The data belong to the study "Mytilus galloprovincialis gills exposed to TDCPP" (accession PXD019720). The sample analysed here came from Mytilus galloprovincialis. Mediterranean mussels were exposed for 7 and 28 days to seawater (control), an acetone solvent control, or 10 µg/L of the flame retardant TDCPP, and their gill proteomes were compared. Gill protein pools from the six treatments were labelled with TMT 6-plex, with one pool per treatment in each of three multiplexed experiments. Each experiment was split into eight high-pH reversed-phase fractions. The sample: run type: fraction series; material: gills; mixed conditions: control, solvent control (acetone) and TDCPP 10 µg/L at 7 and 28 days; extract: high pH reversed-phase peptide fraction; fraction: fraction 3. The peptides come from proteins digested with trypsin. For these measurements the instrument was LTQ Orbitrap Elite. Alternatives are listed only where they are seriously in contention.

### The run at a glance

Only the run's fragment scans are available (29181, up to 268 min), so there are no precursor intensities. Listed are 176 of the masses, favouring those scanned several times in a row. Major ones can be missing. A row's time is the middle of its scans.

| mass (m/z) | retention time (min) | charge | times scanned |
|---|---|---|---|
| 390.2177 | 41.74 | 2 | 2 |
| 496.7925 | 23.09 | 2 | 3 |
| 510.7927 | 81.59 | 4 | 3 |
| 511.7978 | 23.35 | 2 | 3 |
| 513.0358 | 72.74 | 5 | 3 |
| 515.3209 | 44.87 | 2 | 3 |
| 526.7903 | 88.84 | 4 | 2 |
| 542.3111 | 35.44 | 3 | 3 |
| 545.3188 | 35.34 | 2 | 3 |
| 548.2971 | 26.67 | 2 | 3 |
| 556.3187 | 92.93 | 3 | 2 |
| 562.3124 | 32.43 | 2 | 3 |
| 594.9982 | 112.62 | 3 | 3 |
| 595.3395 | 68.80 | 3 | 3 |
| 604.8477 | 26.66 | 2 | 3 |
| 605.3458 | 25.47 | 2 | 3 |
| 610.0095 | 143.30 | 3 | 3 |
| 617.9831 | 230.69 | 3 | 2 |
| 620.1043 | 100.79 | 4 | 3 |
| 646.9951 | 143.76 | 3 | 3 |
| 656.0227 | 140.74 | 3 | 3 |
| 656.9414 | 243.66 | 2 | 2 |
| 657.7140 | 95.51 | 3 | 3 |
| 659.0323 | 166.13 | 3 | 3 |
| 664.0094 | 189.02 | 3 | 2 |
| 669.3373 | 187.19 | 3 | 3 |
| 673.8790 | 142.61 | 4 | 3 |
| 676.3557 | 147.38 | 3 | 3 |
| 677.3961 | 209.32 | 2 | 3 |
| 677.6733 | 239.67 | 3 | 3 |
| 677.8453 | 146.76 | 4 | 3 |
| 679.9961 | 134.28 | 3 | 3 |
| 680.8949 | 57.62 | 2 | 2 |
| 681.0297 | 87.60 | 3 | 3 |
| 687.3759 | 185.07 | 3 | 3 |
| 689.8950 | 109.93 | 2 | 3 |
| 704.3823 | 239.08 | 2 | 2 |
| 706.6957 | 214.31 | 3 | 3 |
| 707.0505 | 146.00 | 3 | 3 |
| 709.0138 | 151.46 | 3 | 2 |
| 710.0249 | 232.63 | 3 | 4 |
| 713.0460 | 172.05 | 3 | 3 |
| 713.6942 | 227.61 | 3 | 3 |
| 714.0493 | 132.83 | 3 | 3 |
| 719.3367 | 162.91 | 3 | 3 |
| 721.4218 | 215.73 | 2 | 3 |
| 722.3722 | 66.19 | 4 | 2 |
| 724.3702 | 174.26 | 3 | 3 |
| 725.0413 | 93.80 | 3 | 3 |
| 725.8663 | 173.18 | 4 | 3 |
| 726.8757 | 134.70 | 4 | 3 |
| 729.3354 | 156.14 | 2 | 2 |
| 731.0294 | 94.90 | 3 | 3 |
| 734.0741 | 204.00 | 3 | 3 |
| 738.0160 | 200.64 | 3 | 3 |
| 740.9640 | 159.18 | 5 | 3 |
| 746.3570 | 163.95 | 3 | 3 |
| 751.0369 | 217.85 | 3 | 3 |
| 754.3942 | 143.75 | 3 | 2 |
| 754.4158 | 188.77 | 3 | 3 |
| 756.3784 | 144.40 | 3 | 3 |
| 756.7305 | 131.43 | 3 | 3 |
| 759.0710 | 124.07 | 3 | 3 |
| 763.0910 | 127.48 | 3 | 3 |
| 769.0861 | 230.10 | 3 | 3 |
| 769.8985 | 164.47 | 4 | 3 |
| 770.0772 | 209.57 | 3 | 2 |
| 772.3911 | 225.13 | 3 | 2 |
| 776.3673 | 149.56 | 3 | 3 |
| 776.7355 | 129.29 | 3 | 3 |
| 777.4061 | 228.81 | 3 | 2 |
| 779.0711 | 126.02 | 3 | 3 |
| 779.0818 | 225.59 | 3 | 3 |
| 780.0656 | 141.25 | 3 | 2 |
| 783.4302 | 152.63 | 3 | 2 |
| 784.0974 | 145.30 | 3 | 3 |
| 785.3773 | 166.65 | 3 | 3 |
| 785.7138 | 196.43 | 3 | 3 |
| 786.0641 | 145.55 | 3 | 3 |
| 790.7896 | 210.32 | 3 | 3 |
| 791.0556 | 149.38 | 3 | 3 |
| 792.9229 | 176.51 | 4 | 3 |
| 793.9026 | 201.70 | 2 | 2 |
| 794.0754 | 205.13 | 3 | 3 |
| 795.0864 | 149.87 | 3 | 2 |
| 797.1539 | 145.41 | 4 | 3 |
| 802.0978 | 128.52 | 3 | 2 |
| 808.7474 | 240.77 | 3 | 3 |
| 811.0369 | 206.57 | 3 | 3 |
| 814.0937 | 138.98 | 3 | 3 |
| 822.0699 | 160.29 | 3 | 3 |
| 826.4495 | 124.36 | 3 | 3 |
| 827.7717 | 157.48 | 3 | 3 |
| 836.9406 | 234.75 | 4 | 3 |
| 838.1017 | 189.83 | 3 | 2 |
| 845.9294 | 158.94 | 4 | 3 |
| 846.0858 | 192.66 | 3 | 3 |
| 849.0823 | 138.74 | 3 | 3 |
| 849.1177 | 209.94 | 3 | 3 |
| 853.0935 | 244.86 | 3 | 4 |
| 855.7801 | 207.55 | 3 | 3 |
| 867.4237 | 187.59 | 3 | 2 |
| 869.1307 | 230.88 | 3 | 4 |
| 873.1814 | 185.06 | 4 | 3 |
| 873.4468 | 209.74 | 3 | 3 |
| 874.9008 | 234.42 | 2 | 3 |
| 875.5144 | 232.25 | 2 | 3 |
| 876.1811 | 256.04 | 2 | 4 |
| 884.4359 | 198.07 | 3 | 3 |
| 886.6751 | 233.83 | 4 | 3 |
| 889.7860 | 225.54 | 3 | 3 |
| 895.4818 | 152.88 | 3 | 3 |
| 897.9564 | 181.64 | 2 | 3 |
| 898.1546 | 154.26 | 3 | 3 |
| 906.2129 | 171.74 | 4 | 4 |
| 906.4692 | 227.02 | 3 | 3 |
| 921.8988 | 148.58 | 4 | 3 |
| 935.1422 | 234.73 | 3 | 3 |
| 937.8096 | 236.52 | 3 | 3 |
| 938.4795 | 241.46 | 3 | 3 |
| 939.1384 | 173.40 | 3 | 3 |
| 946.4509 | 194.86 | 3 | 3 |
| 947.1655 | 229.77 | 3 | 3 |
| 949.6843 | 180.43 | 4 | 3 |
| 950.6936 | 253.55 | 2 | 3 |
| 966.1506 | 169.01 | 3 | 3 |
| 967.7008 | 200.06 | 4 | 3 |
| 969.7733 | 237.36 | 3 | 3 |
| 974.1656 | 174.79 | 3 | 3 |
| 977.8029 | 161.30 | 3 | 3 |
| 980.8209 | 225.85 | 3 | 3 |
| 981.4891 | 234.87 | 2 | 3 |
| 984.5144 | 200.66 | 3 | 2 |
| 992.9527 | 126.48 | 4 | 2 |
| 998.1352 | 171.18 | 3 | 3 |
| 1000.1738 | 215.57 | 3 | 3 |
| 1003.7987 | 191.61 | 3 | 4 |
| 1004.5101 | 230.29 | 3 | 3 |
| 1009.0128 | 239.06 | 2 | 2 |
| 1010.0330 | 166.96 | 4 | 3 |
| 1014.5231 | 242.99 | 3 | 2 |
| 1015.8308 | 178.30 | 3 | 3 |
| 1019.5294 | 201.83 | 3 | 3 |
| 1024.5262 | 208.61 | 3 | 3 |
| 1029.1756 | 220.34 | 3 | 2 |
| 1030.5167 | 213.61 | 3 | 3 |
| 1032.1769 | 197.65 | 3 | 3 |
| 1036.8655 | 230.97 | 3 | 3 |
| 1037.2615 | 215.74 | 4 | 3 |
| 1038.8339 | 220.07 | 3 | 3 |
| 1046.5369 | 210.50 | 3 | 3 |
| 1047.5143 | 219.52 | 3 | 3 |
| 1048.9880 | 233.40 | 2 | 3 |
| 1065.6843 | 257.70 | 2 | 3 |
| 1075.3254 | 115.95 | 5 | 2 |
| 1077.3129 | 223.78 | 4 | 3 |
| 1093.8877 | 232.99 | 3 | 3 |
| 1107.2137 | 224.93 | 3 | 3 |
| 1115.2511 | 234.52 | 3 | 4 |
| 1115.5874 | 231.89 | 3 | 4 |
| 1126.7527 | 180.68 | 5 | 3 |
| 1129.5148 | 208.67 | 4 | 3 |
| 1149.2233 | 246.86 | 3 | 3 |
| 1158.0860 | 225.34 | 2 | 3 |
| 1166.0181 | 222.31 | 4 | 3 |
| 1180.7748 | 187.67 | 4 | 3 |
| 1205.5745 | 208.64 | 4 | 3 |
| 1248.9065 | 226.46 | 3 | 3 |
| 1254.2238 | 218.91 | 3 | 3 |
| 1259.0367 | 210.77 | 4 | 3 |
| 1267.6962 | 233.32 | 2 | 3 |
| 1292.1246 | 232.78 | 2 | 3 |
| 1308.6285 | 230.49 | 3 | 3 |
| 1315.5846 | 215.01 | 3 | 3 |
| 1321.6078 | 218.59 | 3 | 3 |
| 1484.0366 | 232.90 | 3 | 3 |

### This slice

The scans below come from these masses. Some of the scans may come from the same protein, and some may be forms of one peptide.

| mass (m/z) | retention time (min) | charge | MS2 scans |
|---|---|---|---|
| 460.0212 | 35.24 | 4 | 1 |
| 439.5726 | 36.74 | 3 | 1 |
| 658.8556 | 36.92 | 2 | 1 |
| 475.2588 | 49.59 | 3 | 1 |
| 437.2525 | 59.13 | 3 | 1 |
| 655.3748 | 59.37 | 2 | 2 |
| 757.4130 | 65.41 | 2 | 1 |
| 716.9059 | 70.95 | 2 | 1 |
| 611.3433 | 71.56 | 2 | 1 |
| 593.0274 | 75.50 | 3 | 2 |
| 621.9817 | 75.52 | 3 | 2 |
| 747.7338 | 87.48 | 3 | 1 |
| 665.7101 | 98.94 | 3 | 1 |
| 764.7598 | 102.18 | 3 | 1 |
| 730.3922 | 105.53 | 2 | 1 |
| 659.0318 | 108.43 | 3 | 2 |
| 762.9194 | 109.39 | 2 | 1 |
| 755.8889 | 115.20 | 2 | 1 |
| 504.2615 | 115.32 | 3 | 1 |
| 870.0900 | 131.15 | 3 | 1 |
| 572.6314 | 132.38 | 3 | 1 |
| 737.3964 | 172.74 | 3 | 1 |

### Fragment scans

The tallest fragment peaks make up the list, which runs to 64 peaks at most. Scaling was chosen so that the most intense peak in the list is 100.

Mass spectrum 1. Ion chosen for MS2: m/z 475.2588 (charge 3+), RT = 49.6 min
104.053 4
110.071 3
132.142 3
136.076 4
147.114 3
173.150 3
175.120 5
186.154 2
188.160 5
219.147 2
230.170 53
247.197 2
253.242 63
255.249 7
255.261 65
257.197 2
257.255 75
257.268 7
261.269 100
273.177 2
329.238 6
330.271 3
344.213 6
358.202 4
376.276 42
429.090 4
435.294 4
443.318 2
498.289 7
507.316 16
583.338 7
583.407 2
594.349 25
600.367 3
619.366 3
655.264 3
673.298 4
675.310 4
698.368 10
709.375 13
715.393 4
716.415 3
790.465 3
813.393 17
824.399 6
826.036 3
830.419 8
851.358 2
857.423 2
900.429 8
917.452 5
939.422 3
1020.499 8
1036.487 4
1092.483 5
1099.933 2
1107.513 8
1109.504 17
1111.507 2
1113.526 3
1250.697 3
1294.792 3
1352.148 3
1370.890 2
Best candidate: [TMT6plex]-VRDDDSMK[TMT6plex]
Reliability: 0.99
From: CD80-like immunoglobulin C2-set domain-containing protein (MGAL_10B046992, A0A8B6GVE1)
Peaks accounted for:
376.276  y1+
507.316  y2+
594.349  y3+
709.375  y4+
824.399  y5+
939.422  y6+
329.238  b1+
600.367  b3+
715.393  b4+
358.202  b4++
830.419  b5+
917.452  b6+
583.338  b3-NH3+
698.368  b4-NH3+
813.393  b5-NH3+
900.429  b6-NH3+
104.053  imm. M
230.170  whole tag

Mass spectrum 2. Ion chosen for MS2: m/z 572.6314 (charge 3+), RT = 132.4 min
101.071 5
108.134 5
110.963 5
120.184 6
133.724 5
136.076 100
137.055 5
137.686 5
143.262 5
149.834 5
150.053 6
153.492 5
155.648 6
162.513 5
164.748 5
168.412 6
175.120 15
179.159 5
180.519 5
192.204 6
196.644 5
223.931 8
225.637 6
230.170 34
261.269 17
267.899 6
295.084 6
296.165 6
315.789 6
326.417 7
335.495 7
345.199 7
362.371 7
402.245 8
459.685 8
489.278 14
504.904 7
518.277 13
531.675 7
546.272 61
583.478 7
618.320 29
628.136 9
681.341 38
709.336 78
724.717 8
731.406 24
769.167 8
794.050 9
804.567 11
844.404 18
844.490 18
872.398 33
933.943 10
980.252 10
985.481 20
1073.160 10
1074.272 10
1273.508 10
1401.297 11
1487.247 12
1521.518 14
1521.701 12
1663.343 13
Best candidate: [TMT6plex]-DSNYYLLESVQR
Reliability: 0.99
From: glutamate dehydrogenase [NAD(P)(+)] (MGAL_10B037537, A0A8B6DQP9)
Peaks accounted for:
175.120  y1+
402.245  y3+
489.278  y4+
618.320  y5+
731.406  y6+
844.490  y7+
345.199  b1+
546.272  b3+
709.336  b4+
872.398  b5+
985.481  b6+
518.277  a3+
681.341  a4+
844.404  a5+
101.071  imm. Q
136.076  imm. Y
230.170  whole tag

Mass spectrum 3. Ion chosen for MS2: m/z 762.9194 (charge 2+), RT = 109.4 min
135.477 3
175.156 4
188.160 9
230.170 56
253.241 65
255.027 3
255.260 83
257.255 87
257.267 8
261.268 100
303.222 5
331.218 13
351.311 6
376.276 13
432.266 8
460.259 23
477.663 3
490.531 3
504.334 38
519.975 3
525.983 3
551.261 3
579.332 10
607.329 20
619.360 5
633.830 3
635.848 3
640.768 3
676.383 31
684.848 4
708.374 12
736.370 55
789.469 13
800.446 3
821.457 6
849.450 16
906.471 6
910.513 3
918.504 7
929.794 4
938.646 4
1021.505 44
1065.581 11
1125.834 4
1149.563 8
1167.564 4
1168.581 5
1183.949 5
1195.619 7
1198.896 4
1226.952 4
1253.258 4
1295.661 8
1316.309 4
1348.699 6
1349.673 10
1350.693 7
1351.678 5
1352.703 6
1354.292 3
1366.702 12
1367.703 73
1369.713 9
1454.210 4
Best candidate: [TMT6plex]-TEFEIGDQK[TMT6plex]
Reliability: 0.99
From: CD80-like immunoglobulin C2-set domain-containing protein (MGAL_10B046992, A0A8B6GVE1)
Peaks accounted for:
376.276  y1+
504.334  y2+
619.360  y3+
676.383  y4+
789.469  y5+
918.504  y6+
1065.581  y7+
331.218  b1+
460.259  b2+
607.329  b3+
736.370  b4+
849.450  b5+
906.471  b6+
1021.505  b7+
1149.563  b8+
303.222  a1+
432.266  a2+
579.332  a3+
708.374  a4+
821.457  a5+
230.170  whole tag

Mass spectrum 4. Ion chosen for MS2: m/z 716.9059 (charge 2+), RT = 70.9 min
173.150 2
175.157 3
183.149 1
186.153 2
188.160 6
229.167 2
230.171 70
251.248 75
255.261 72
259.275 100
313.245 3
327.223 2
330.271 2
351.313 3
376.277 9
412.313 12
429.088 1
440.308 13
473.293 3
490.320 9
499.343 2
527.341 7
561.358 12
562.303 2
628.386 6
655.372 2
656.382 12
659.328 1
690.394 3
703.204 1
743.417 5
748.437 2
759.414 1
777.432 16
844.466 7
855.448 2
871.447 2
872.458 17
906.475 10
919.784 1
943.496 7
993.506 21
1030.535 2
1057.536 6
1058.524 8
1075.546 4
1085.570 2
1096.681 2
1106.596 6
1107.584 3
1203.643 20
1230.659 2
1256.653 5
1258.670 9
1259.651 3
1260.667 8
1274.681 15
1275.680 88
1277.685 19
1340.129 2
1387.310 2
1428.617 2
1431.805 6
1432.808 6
Best candidate: [TMT6plex]-PISESEANK[TMT6plex]
Reliability: 0.99
From: Sulfhydryl light chain (MGAL_10B003648, A0A8B6FBT9)
Peaks accounted for:
376.277  y1+
490.320  y2+
561.358  y3+
690.394  y4+
777.432  y5+
906.475  y6+
993.506  y7+
1106.596  y8+
327.223  b1+
440.308  b2+
527.341  b3+
656.382  b4+
743.417  b5+
872.458  b6+
943.496  b7+
1057.536  b8+
473.293  y2-NH3+
412.313  a2+
499.343  a3+
628.386  a4+
844.466  a6+
1432.808  precursor+
230.171  whole tag

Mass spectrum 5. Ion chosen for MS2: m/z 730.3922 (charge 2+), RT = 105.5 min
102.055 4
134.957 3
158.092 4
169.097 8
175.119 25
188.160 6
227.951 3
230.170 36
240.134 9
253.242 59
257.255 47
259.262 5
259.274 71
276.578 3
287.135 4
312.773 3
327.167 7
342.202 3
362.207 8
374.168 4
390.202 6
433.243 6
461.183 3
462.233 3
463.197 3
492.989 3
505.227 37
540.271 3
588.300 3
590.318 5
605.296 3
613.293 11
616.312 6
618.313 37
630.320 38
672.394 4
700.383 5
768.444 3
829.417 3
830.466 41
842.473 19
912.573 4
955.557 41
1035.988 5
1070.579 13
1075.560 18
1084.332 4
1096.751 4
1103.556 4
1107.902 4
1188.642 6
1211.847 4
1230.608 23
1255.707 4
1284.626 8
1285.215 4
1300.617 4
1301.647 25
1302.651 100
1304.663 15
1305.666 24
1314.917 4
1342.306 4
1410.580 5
Best candidate: [TMT6plex]-C[Carbamidomethyl]DILVPAASER
Reliability: 0.99
From: glutamate dehydrogenase [NAD(P)(+)] (MGAL_10B037537, A0A8B6DQP9)
Peaks accounted for:
175.119  y1+
462.233  y4+
630.320  y6+
842.473  y8+
955.557  y9+
1070.579  y10+
390.202  b1+
505.227  b2+
618.313  b3+
830.466  b5+
158.092  y1-NH3+
287.135  y2-NH3+
374.168  y3-NH3+
613.293  y6-NH3+
362.207  a1+
590.318  a3+
240.134  PAA internal
327.167  PAAS internal
342.202  DIL internal
102.055  imm. E
230.170  whole tag

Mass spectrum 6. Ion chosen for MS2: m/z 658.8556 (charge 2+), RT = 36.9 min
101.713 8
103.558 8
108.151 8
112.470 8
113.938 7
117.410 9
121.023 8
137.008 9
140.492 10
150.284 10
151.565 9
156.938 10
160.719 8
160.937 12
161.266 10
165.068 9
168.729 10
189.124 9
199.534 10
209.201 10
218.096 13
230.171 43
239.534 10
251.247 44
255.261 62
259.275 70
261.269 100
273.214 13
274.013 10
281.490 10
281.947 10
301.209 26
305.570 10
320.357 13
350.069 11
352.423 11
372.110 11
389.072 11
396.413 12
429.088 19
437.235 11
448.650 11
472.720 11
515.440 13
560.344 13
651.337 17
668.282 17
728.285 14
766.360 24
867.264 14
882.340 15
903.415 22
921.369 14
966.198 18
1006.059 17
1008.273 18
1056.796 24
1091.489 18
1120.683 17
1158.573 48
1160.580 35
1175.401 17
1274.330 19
Best candidate: [TMT6plex]-AIHDC[Carbamidomethyl]DK[TMT6plex]
Reliability: 0.90
From: Suppressor of tumorigenicity protein 13 (MGAL_10B089954, A0A8B6DGK3)
Peaks accounted for:
651.337  y3+
766.360  y4+
903.415  y5+
301.209  b1+
273.214  a1+
230.171  whole tag

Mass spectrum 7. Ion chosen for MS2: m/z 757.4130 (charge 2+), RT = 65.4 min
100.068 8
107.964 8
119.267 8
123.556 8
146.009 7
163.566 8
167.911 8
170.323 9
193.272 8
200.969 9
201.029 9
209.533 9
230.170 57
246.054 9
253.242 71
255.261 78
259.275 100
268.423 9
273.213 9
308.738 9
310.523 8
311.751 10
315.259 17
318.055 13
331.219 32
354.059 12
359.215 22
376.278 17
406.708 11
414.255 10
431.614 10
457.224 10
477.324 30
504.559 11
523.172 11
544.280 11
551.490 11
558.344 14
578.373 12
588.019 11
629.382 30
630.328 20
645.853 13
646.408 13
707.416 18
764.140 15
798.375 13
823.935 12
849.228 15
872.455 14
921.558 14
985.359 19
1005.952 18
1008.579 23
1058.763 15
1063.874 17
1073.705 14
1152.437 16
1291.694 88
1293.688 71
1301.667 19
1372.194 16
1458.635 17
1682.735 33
Best candidate: [TMT6plex]-EM[Oxidation]STIETTK[TMT6plex]
Reliability: 0.90
From: Major vault protein (MGAL_10B062589, A0A8B6C847)
Peaks accounted for:
376.278  y1+
477.324  y2+
578.373  y3+
707.416  y4+
921.558  y6+
1008.579  y7+
359.215  b1+
630.328  b4-CH4SO+
872.455  b6-CH4SO+
331.219  a1+
230.170  whole tag

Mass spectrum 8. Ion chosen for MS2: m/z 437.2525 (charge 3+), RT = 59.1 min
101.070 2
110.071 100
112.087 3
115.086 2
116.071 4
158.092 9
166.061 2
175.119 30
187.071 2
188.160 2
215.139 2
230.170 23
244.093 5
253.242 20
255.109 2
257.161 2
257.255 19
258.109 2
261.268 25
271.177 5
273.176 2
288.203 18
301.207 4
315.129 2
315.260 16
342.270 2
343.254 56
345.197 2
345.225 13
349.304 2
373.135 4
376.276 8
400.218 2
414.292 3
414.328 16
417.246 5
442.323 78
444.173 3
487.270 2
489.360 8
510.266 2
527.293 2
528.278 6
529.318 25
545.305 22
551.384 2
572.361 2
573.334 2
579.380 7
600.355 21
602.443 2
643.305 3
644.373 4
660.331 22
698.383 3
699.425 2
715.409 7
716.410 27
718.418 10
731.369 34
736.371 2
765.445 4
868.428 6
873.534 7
Best candidate: [TMT6plex]-LVHADQEIR
Reliability: 0.99
From: Major vault protein (MGAL_10B062589, A0A8B6C847)
Peaks accounted for:
175.119  y1+
288.203  y2+
417.246  y3+
545.305  y4+
660.331  y5+
731.369  y6+
868.428  y7+
343.254  b1+
442.323  b2+
579.380  b3+
765.445  b5+
158.092  y1-NH3+
271.177  y2-NH3+
400.218  y3-NH3+
527.293  y4-H2O+
528.278  y4-NH3+
643.305  y5-NH3+
315.260  a1+
414.328  a2+
551.384  a3+
187.071  AD internal
244.093  DQ internal
258.109  QE internal
315.129  ADQ internal
373.135  DQE internal
444.173  ADQE internal
101.070  imm. Q
110.071  imm. H
112.087  imm. R-NH3
230.170  whole tag

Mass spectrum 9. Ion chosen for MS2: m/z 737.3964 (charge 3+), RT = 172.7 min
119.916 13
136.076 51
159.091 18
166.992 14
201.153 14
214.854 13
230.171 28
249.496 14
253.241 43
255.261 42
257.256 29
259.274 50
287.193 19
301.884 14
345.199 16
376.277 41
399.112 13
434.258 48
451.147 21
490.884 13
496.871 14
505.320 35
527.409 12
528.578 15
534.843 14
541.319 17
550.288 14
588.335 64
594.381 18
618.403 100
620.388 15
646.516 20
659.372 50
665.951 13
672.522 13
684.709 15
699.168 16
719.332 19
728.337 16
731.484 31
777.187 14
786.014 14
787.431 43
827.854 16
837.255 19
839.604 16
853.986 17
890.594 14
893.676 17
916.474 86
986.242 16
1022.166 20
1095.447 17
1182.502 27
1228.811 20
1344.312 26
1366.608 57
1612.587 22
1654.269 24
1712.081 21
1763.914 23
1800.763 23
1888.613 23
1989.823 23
Best candidate: [TMT6plex]-GFPGAQEYDGDLLLEK[TMT6plex]
Reliability: 0.99
From: glutamate dehydrogenase [NAD(P)(+)] (MGAL_10B037537, A0A8B6DQP9)
Peaks accounted for:
376.277  y1+
505.320  y2+
618.403  y3+
731.484  y4+
287.193  b1+
434.258  b2+
588.335  b4+
659.372  b5+
787.431  b6+
916.474  b7+
1366.608  b11+
451.147  YDGD internal
136.076  imm. Y
230.171  whole tag

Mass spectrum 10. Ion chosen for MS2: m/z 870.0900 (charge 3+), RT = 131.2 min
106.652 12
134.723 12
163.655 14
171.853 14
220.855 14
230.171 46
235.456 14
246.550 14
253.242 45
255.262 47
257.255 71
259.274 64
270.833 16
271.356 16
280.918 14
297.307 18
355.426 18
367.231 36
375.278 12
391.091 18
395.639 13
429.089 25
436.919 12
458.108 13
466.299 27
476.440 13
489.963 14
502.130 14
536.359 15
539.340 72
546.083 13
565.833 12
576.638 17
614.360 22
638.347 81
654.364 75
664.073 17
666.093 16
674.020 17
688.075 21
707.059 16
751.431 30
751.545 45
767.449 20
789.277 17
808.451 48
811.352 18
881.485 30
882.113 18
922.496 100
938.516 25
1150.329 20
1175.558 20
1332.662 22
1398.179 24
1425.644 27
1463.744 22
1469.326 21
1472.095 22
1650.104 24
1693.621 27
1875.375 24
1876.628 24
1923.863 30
Best candidate: [TMT6plex]-HVGDLGNIDC[Carbamidomethyl]DMNGNIDYK[TMT6plex]
Reliability: 0.99
From: Superoxide dismutase, Cu-Zn family (MGAL_10B006249, A0A8B6H5V4)
Peaks accounted for:
539.340  y2+
654.364  y3+
767.449  y4+
881.485  y5+
938.516  y6+
367.231  b1+
466.299  b2+
638.347  b4+
751.431  b5+
808.451  b6+
922.496  b7+
391.091  DC[Carbamidomethyl]D internal
230.171  whole tag

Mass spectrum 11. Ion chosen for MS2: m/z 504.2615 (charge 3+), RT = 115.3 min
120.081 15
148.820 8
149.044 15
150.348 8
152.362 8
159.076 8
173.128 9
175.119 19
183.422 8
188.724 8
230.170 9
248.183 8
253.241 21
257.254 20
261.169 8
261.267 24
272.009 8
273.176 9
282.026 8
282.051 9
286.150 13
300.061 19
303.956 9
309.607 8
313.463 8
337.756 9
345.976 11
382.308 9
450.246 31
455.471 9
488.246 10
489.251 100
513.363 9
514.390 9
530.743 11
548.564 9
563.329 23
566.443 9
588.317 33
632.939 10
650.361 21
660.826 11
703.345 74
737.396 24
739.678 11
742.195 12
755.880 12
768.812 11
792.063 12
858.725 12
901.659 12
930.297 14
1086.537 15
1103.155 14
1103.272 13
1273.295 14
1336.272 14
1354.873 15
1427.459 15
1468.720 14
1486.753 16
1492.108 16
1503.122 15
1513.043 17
Best candidate: [TMT6plex]-GSDVDASSLFQR
Reliability: 0.99
From: Caspase 3/7-2 (F2XEX0)
Peaks accounted for:
175.119  y1+
450.246  y3+
563.329  y4+
650.361  y5+
737.396  y6+
489.251  b3+
588.317  b4+
703.345  b5+
286.150  y2-NH3+
120.081  imm. F
230.170  whole tag

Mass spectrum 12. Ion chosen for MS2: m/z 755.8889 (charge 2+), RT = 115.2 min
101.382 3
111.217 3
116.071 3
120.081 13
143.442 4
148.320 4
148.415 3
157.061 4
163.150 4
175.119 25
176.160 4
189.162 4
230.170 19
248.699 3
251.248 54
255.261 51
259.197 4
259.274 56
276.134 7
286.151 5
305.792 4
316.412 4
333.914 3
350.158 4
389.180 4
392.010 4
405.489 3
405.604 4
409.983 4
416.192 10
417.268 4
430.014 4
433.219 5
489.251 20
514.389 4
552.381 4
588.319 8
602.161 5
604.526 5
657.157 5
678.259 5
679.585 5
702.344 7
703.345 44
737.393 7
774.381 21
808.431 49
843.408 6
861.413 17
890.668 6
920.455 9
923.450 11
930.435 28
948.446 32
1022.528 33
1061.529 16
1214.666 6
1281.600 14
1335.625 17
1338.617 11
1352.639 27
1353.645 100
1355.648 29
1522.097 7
The same neutral mass as scan 11, at another charge and at about the same time. Recurring here: scan 11's b3+, b4+, b5+, y1+ and y6+.
Best candidate: [TMT6plex]-GSDVDASSLFQR
Reliability: 0.99
From: Caspase 3/7-2 (F2XEX0)
Peaks accounted for:
175.119  y1+
737.393  y6+
808.431  y7+
923.450  y8+
1022.528  y9+
489.251  b3+
588.319  b4+
703.345  b5+
774.381  b6+
861.413  b7+
948.446  b8+
1061.529  b9+
286.151  y2-NH3+
433.219  y3-NH3+
843.408  b7-H2O+
930.435  b8-H2O+
259.197  a1+
920.455  a8+
120.081  imm. F
230.170  whole tag

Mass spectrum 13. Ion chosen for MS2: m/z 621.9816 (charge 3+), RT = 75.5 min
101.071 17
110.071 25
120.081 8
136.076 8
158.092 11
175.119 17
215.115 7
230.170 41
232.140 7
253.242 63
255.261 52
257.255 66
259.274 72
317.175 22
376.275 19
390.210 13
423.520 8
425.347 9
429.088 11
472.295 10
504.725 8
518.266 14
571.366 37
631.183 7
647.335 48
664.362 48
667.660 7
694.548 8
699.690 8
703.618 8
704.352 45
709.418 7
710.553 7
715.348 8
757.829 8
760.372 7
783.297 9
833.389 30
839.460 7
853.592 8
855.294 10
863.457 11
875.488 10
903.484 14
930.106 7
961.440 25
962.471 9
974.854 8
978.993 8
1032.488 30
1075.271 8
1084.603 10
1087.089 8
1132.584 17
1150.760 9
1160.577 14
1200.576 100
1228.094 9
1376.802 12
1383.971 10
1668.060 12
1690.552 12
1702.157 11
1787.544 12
Best candidate: [TMT6plex]-RYDPAAQEWQGTGR
Reliability: 0.99
From: Uncharacterized protein (MGAL_10B092279A, A0A8B6EYB0)
Peaks accounted for:
175.119  y1+
232.140  y2+
390.210  y4+
518.266  y5+
704.352  y6+
833.389  y7+
961.440  y8+
1032.488  y9+
1200.576  y11+
664.362  b3+
903.484  b6+
1160.577  b8+
158.092  y1-NH3+
215.115  y2-NH3+
647.335  b3-NH3+
875.488  a6+
101.071  imm. Q
136.076  imm. Y
230.170  whole tag

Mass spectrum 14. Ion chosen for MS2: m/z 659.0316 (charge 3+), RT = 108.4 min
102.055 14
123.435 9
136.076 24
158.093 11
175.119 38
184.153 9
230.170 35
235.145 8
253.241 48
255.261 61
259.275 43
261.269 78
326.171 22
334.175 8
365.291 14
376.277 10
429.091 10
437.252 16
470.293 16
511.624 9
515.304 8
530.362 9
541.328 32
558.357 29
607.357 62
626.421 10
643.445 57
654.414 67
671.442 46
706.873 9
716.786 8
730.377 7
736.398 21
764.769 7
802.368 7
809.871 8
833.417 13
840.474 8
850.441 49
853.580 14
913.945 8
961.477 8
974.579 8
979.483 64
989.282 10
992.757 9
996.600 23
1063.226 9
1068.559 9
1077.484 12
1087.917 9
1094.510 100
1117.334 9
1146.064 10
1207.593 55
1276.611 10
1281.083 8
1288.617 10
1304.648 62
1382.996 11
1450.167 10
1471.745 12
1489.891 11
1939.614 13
Best candidate: [TMT6plex]-RTALPLDENEGIYVR
Reliability: 0.50
Other possibilities: [TMT6plex]-RTAIPLDENEGIYVR, 0.50
Mass alone cannot separate the I and L versions.
From: Major vault protein (MGAL_10B062589, A0A8B6C847)
Peaks accounted for (first sequence):
175.119  y1+
437.252  y3+
607.357  y5+
736.398  y6+
850.441  y7+
979.483  y8+
1094.510  y9+
1207.593  y10+
1304.648  y11+
558.357  b3+
671.442  b4+
996.600  b7+
158.093  y1-NH3+
833.417  y7-NH3+
961.477  y8-H2O+
1077.484  y9-NH3+
1471.745  y13-NH3+
470.293  b2-NH3+
541.328  b3-NH3+
654.414  b4-NH3+
530.362  a3+
643.445  a4+
326.171  PLD internal
334.175  GIY internal
102.055  imm. E
136.076  imm. Y
230.170  whole tag

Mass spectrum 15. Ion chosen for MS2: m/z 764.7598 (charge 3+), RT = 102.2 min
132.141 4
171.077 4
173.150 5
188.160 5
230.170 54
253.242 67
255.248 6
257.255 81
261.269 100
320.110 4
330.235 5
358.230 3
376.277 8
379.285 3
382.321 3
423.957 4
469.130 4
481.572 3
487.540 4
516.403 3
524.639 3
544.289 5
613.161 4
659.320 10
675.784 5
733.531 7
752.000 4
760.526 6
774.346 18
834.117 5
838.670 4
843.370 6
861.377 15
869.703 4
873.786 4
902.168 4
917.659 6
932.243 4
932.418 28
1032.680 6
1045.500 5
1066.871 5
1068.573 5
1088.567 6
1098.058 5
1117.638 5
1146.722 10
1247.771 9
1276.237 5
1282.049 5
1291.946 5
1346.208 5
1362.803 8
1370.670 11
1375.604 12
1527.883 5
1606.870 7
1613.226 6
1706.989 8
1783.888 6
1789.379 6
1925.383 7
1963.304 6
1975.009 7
Best candidate: [TMT6plex]-QADDDSALTNDALK[TMT6plex]K[TMT6plex]
Reliability: 0.99
From: Laminin, gamma 1 (MGAL_10B079776, A0A8B6GPC6)
Peaks accounted for:
376.277  y1+
733.531  y2+
917.659  y4+
1032.680  y5+
1146.722  y6+
1247.771  y7+
358.230  b1+
544.289  b3+
659.320  b4+
774.346  b5+
861.377  b6+
932.418  b7+
1045.500  b8+
1375.604  b11+
843.370  b6-H2O+
330.235  a1+
230.170  whole tag

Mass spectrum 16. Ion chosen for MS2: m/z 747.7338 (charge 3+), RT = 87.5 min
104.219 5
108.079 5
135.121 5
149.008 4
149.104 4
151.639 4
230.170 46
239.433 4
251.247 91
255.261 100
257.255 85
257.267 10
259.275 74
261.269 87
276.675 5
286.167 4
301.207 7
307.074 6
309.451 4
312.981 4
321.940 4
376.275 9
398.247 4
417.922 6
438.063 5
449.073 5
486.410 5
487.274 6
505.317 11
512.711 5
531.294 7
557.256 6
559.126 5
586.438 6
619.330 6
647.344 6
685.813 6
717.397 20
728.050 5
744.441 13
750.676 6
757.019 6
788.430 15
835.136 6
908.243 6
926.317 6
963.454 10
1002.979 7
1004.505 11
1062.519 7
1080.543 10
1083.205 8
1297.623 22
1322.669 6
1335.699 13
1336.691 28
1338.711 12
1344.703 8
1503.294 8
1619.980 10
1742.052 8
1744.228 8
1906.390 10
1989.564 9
Best candidate: [TMT6plex]-ATESFK[TMT6plex]DTDAPDEK[TMT6plex]
Reliability: 0.90
From: a variant or close relative of Major vault protein (MGAL_10B062589, A0A8B6C847)
Peaks accounted for:
376.275  y1+
505.317  y2+
717.397  y4+
788.430  y5+
1004.505  y7+
301.207  b1+
531.294  b3+
1338.711  b8+
230.170  whole tag

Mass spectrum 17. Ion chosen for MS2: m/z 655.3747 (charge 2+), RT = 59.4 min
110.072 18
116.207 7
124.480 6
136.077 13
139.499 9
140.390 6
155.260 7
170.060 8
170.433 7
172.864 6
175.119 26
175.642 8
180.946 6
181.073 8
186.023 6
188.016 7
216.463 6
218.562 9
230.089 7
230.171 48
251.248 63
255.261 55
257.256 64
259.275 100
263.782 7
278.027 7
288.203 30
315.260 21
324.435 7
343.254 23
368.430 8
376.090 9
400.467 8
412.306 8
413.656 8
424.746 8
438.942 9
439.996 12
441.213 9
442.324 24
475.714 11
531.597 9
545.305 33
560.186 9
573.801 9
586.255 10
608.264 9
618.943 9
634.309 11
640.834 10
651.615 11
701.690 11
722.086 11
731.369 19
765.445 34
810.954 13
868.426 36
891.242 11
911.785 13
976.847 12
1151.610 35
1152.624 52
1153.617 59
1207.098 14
The same neutral mass as scan 8, at another charge and at about the same time. Shared peaks include that scan's b1+, b2+, b5+, y1+, y2+, y4+, y6+ and y7+.
Best candidate: [TMT6plex]-LVHADQEIR
Reliability: 0.99
From: Major vault protein (MGAL_10B062589, A0A8B6C847)
Peaks accounted for:
175.119  y1+
288.203  y2+
545.305  y4+
731.369  y6+
868.426  y7+
343.254  b1+
442.324  b2+
765.445  b5+
315.260  a1+
110.072  imm. H
230.171  whole tag

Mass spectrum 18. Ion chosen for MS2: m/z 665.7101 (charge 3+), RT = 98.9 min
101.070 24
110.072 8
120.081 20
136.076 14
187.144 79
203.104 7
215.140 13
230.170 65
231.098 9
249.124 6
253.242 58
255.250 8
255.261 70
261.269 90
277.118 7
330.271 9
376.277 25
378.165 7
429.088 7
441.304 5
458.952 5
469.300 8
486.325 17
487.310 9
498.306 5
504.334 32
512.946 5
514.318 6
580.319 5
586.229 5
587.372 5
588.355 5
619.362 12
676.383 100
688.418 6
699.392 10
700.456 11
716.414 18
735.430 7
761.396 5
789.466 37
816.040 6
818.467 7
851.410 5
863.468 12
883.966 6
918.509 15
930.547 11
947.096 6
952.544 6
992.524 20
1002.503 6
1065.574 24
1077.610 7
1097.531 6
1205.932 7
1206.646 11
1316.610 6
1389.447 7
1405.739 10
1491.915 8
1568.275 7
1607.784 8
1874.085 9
Compared with scan 3, this peptide measures about 470.28 Da heavier. The peaks in common include that scan's y1+, y2+, y3+, y4+, y5+, y6+ and y7+. Moved by the same mass: scan 3's b2+ to 930.547 (b6+ here), b3+ to 1077.610 (b7+ here), b4+ to 1206.646 (b8+ here).
Best candidate: TIQK[TMT6plex]TEFEIGDQK[TMT6plex]
Reliability: 0.99
From: CD80-like immunoglobulin C2-set domain-containing protein (MGAL_10B046992, A0A8B6GVE1)
Peaks accounted for:
376.277  y1+
504.334  y2+
619.362  y3+
676.383  y4+
789.466  y5+
918.509  y6+
1065.574  y7+
215.140  b2+
700.456  b4+
930.547  b6+
1077.610  b7+
1206.646  b8+
486.325  y2-H2O+
487.310  y2-NH3+
187.144  a2+
378.165  TEF internal
587.372  QK[TMT6plex]T internal
588.355  K[TMT6plex]TE internal
716.414  QK[TMT6plex]TE internal
101.070  imm. Q
120.081  imm. F
230.170  whole tag

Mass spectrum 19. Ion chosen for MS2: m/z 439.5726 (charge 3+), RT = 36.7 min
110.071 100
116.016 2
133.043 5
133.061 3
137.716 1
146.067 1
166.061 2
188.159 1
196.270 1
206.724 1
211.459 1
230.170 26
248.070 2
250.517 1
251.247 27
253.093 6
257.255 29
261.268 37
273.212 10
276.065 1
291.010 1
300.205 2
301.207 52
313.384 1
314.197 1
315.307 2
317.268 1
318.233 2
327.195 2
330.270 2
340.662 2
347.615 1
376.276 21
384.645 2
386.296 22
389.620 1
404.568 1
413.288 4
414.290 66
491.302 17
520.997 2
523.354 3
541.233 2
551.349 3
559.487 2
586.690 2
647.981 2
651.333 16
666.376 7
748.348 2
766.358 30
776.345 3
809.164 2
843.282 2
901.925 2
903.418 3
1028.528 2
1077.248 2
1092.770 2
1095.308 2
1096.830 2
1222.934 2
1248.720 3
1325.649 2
The same neutral mass as scan 6, in a different charge state and at about the same time. The peaks in common include scan 6's b1+, y3+, y4+ and y5+.
Best candidate: [TMT6plex]-AIHDC[Carbamidomethyl]DK[TMT6plex]
Reliability: 0.99
From: Suppressor of tumorigenicity protein 13 (MGAL_10B089954, A0A8B6DGK3)
Peaks accounted for:
376.276  y1+
491.302  y2+
651.333  y3+
766.358  y4+
903.418  y5+
301.207  b1+
414.290  b2+
551.349  b3+
666.376  b4+
748.348  y4-H2O+
273.212  a1+
386.296  a2+
523.354  a3+
248.070  DC[Carbamidomethyl]-CO internal
253.093  HD internal
276.065  DC[Carbamidomethyl] internal
110.071  imm. H
133.043  imm. C(cam)
230.170  whole tag

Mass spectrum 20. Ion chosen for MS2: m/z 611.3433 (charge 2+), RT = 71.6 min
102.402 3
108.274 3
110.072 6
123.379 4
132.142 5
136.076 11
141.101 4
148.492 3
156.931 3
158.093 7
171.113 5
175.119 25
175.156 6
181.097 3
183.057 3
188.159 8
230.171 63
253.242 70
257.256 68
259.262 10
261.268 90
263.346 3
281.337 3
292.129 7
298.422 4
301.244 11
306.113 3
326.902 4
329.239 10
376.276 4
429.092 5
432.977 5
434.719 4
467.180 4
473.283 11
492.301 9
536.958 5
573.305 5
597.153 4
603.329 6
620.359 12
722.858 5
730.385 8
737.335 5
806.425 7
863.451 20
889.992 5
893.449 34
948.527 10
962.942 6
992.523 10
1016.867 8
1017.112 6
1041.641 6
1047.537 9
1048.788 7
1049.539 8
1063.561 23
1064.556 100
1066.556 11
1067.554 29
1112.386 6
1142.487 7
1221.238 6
Best candidate: [TMT6plex]-VYQEGGLAR
Reliability: 0.99
From: Solute carrier family 25 (Mitochondrial dicarboxylate transporter), member 10 (MGAL_10B061948, A0A8B6BRX3)
Peaks accounted for:
175.119  y1+
473.283  y5+
730.385  y7+
893.449  y8+
329.239  b1+
492.301  b2+
620.359  b3+
806.425  b5+
863.451  b6+
158.093  y1-NH3+
603.329  b3-NH3+
301.244  a1+
136.076  imm. Y
230.171  whole tag

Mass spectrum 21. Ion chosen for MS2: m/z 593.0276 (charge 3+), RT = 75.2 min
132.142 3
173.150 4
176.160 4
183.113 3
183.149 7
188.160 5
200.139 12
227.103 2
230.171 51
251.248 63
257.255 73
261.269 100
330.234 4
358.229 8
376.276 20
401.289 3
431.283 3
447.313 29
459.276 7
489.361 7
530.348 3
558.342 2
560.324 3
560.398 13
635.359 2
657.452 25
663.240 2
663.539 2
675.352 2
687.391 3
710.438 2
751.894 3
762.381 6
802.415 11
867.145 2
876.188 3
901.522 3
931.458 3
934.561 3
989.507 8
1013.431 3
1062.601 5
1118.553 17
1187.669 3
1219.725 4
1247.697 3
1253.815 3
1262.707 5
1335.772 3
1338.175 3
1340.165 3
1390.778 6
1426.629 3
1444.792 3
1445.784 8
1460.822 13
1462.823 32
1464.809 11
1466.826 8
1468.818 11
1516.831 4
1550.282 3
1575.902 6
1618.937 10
Best candidate: [TMT6plex]-QTVEDEK[TMT6plex]LK[TMT6plex]
Reliability: 0.90
From: Heat shock 70kDa protein 1/8 (MGAL_10B072421, A0A8B6E734)
Peaks accounted for:
376.276  y1+
489.361  y2+
1219.725  y6+
358.229  b1+
459.276  b2+
558.342  b3+
687.391  b4+
802.415  b5+
931.458  b6+
330.234  a1+
431.283  a2+
530.348  a3+
230.171  whole tag

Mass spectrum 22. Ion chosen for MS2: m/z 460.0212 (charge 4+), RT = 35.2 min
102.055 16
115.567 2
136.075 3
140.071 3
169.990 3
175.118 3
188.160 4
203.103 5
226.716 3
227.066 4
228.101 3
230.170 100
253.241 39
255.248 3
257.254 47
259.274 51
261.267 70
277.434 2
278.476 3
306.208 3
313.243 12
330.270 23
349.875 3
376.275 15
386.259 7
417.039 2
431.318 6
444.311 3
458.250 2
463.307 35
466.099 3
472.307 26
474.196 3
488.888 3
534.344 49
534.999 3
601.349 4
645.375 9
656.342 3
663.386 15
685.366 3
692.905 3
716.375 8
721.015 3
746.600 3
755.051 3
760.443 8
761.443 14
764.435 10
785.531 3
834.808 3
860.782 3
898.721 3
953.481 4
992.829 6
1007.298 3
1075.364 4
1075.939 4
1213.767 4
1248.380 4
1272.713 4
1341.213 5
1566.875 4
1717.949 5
Best candidate: NK[TMT6plex]EDK[TMT6plex]TEASK[TMT6plex]
Reliability: 0.99
From: Major vault protein (MGAL_10B062589, A0A8B6C847)
Peaks accounted for:
376.275  y1+
463.307  y2+
534.344  y3+
663.386  y4+
764.435  y5+
472.307  b2+
601.349  b3+
716.375  b4+
645.375  y4-H2O+
444.311  a2+
102.055  imm. E
230.170  whole tag

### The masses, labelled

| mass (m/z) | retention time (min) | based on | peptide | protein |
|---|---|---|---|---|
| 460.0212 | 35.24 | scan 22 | NK[TMT6plex]EDK[TMT6plex]TEASK[TMT6plex] | Major vault protein (A0A8B6C847) |
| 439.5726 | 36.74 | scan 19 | [TMT6plex]-AIHDC[Carbamidomethyl]DK[TMT6plex] | Suppressor of tumorigenicity protein 13 (A0A8B6DGK3) |
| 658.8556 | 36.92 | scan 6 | [TMT6plex]-AIHDC[Carbamidomethyl]DK[TMT6plex] | Suppressor of tumorigenicity protein 13 (A0A8B6DGK3) |
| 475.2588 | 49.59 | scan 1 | [TMT6plex]-VRDDDSMK[TMT6plex] | CD80-like immunoglobulin C2-set domain-containing protein (A0A8B6GVE1) |
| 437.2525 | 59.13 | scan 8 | [TMT6plex]-LVHADQEIR | Major vault protein (A0A8B6C847) |
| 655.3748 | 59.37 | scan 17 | [TMT6plex]-LVHADQEIR | Major vault protein (A0A8B6C847) |
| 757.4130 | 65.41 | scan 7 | [TMT6plex]-EM[Oxidation]STIETTK[TMT6plex] | Major vault protein (A0A8B6C847) |
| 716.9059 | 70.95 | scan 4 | [TMT6plex]-PISESEANK[TMT6plex] | Sulfhydryl light chain (A0A8B6FBT9) |
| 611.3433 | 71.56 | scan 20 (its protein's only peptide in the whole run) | [TMT6plex]-VYQEGGLAR | Solute carrier family 25 (Mitochondrial dicarboxylate transporter), member 10 (A0A8B6BRX3) (rests on one peptide) |
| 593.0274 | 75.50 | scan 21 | [TMT6plex]-QTVEDEK[TMT6plex]LK[TMT6plex] | Heat shock 70kDa protein 1/8 (A0A8B6E734) |
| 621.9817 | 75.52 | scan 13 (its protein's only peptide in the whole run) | [TMT6plex]-RYDPAAQEWQGTGR | Uncharacterized protein (A0A8B6EYB0) (rests on one peptide) |
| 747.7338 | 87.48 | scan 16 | [TMT6plex]-ATESFK[TMT6plex]DTDAPDEK[TMT6plex] | a variant or close relative of Major vault protein (A0A8B6C847) |
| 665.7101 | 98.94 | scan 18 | TIQK[TMT6plex]TEFEIGDQK[TMT6plex] | CD80-like immunoglobulin C2-set domain-containing protein (A0A8B6GVE1) |
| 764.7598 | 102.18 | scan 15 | [TMT6plex]-QADDDSALTNDALK[TMT6plex]K[TMT6plex] | Laminin, gamma 1 (A0A8B6GPC6) |
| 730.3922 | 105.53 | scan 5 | [TMT6plex]-C[Carbamidomethyl]DILVPAASER | glutamate dehydrogenase [NAD(P)(+)] (A0A8B6DQP9) |
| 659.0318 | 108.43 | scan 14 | [TMT6plex]-RTALPLDENEGIYVR (I or L uncertain) | Major vault protein (A0A8B6C847) |
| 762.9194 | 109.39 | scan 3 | [TMT6plex]-TEFEIGDQK[TMT6plex] | CD80-like immunoglobulin C2-set domain-containing protein (A0A8B6GVE1) |
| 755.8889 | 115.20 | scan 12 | [TMT6plex]-GSDVDASSLFQR | Caspase 3/7-2 (F2XEX0) |
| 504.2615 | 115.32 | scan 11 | [TMT6plex]-GSDVDASSLFQR | Caspase 3/7-2 (F2XEX0) |
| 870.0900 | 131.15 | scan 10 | [TMT6plex]-HVGDLGNIDC[Carbamidomethyl]DMNGNIDYK[TMT6plex] | Superoxide dismutase, Cu-Zn family (A0A8B6H5V4) |
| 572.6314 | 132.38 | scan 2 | [TMT6plex]-DSNYYLLESVQR | glutamate dehydrogenase [NAD(P)(+)] (A0A8B6DQP9) |
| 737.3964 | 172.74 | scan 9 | [TMT6plex]-GFPGAQEYDGDLLLEK[TMT6plex] | glutamate dehydrogenase [NAD(P)(+)] (A0A8B6DQP9) |

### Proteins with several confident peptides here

- Scans 1, 3 and 18: 3 peptides of CD80-like immunoglobulin C2-set domain-containing protein (MGAL_10B046992, A0A8B6GVE1). These scans cover residues 138-150 and 237-244 of its 387 residues.
- Scans 2, 5 and 9: 3 peptides of glutamate dehydrogenase [NAD(P)(+)] (MGAL_10B037537, A0A8B6DQP9). These scans cover residues 344-370 and 445-456 of its 542 residues.
- Scans 7, 8, 14, 16, 17 and 22: 5 peptides of Major vault protein (MGAL_10B062589, A0A8B6C847) or of its close relatives.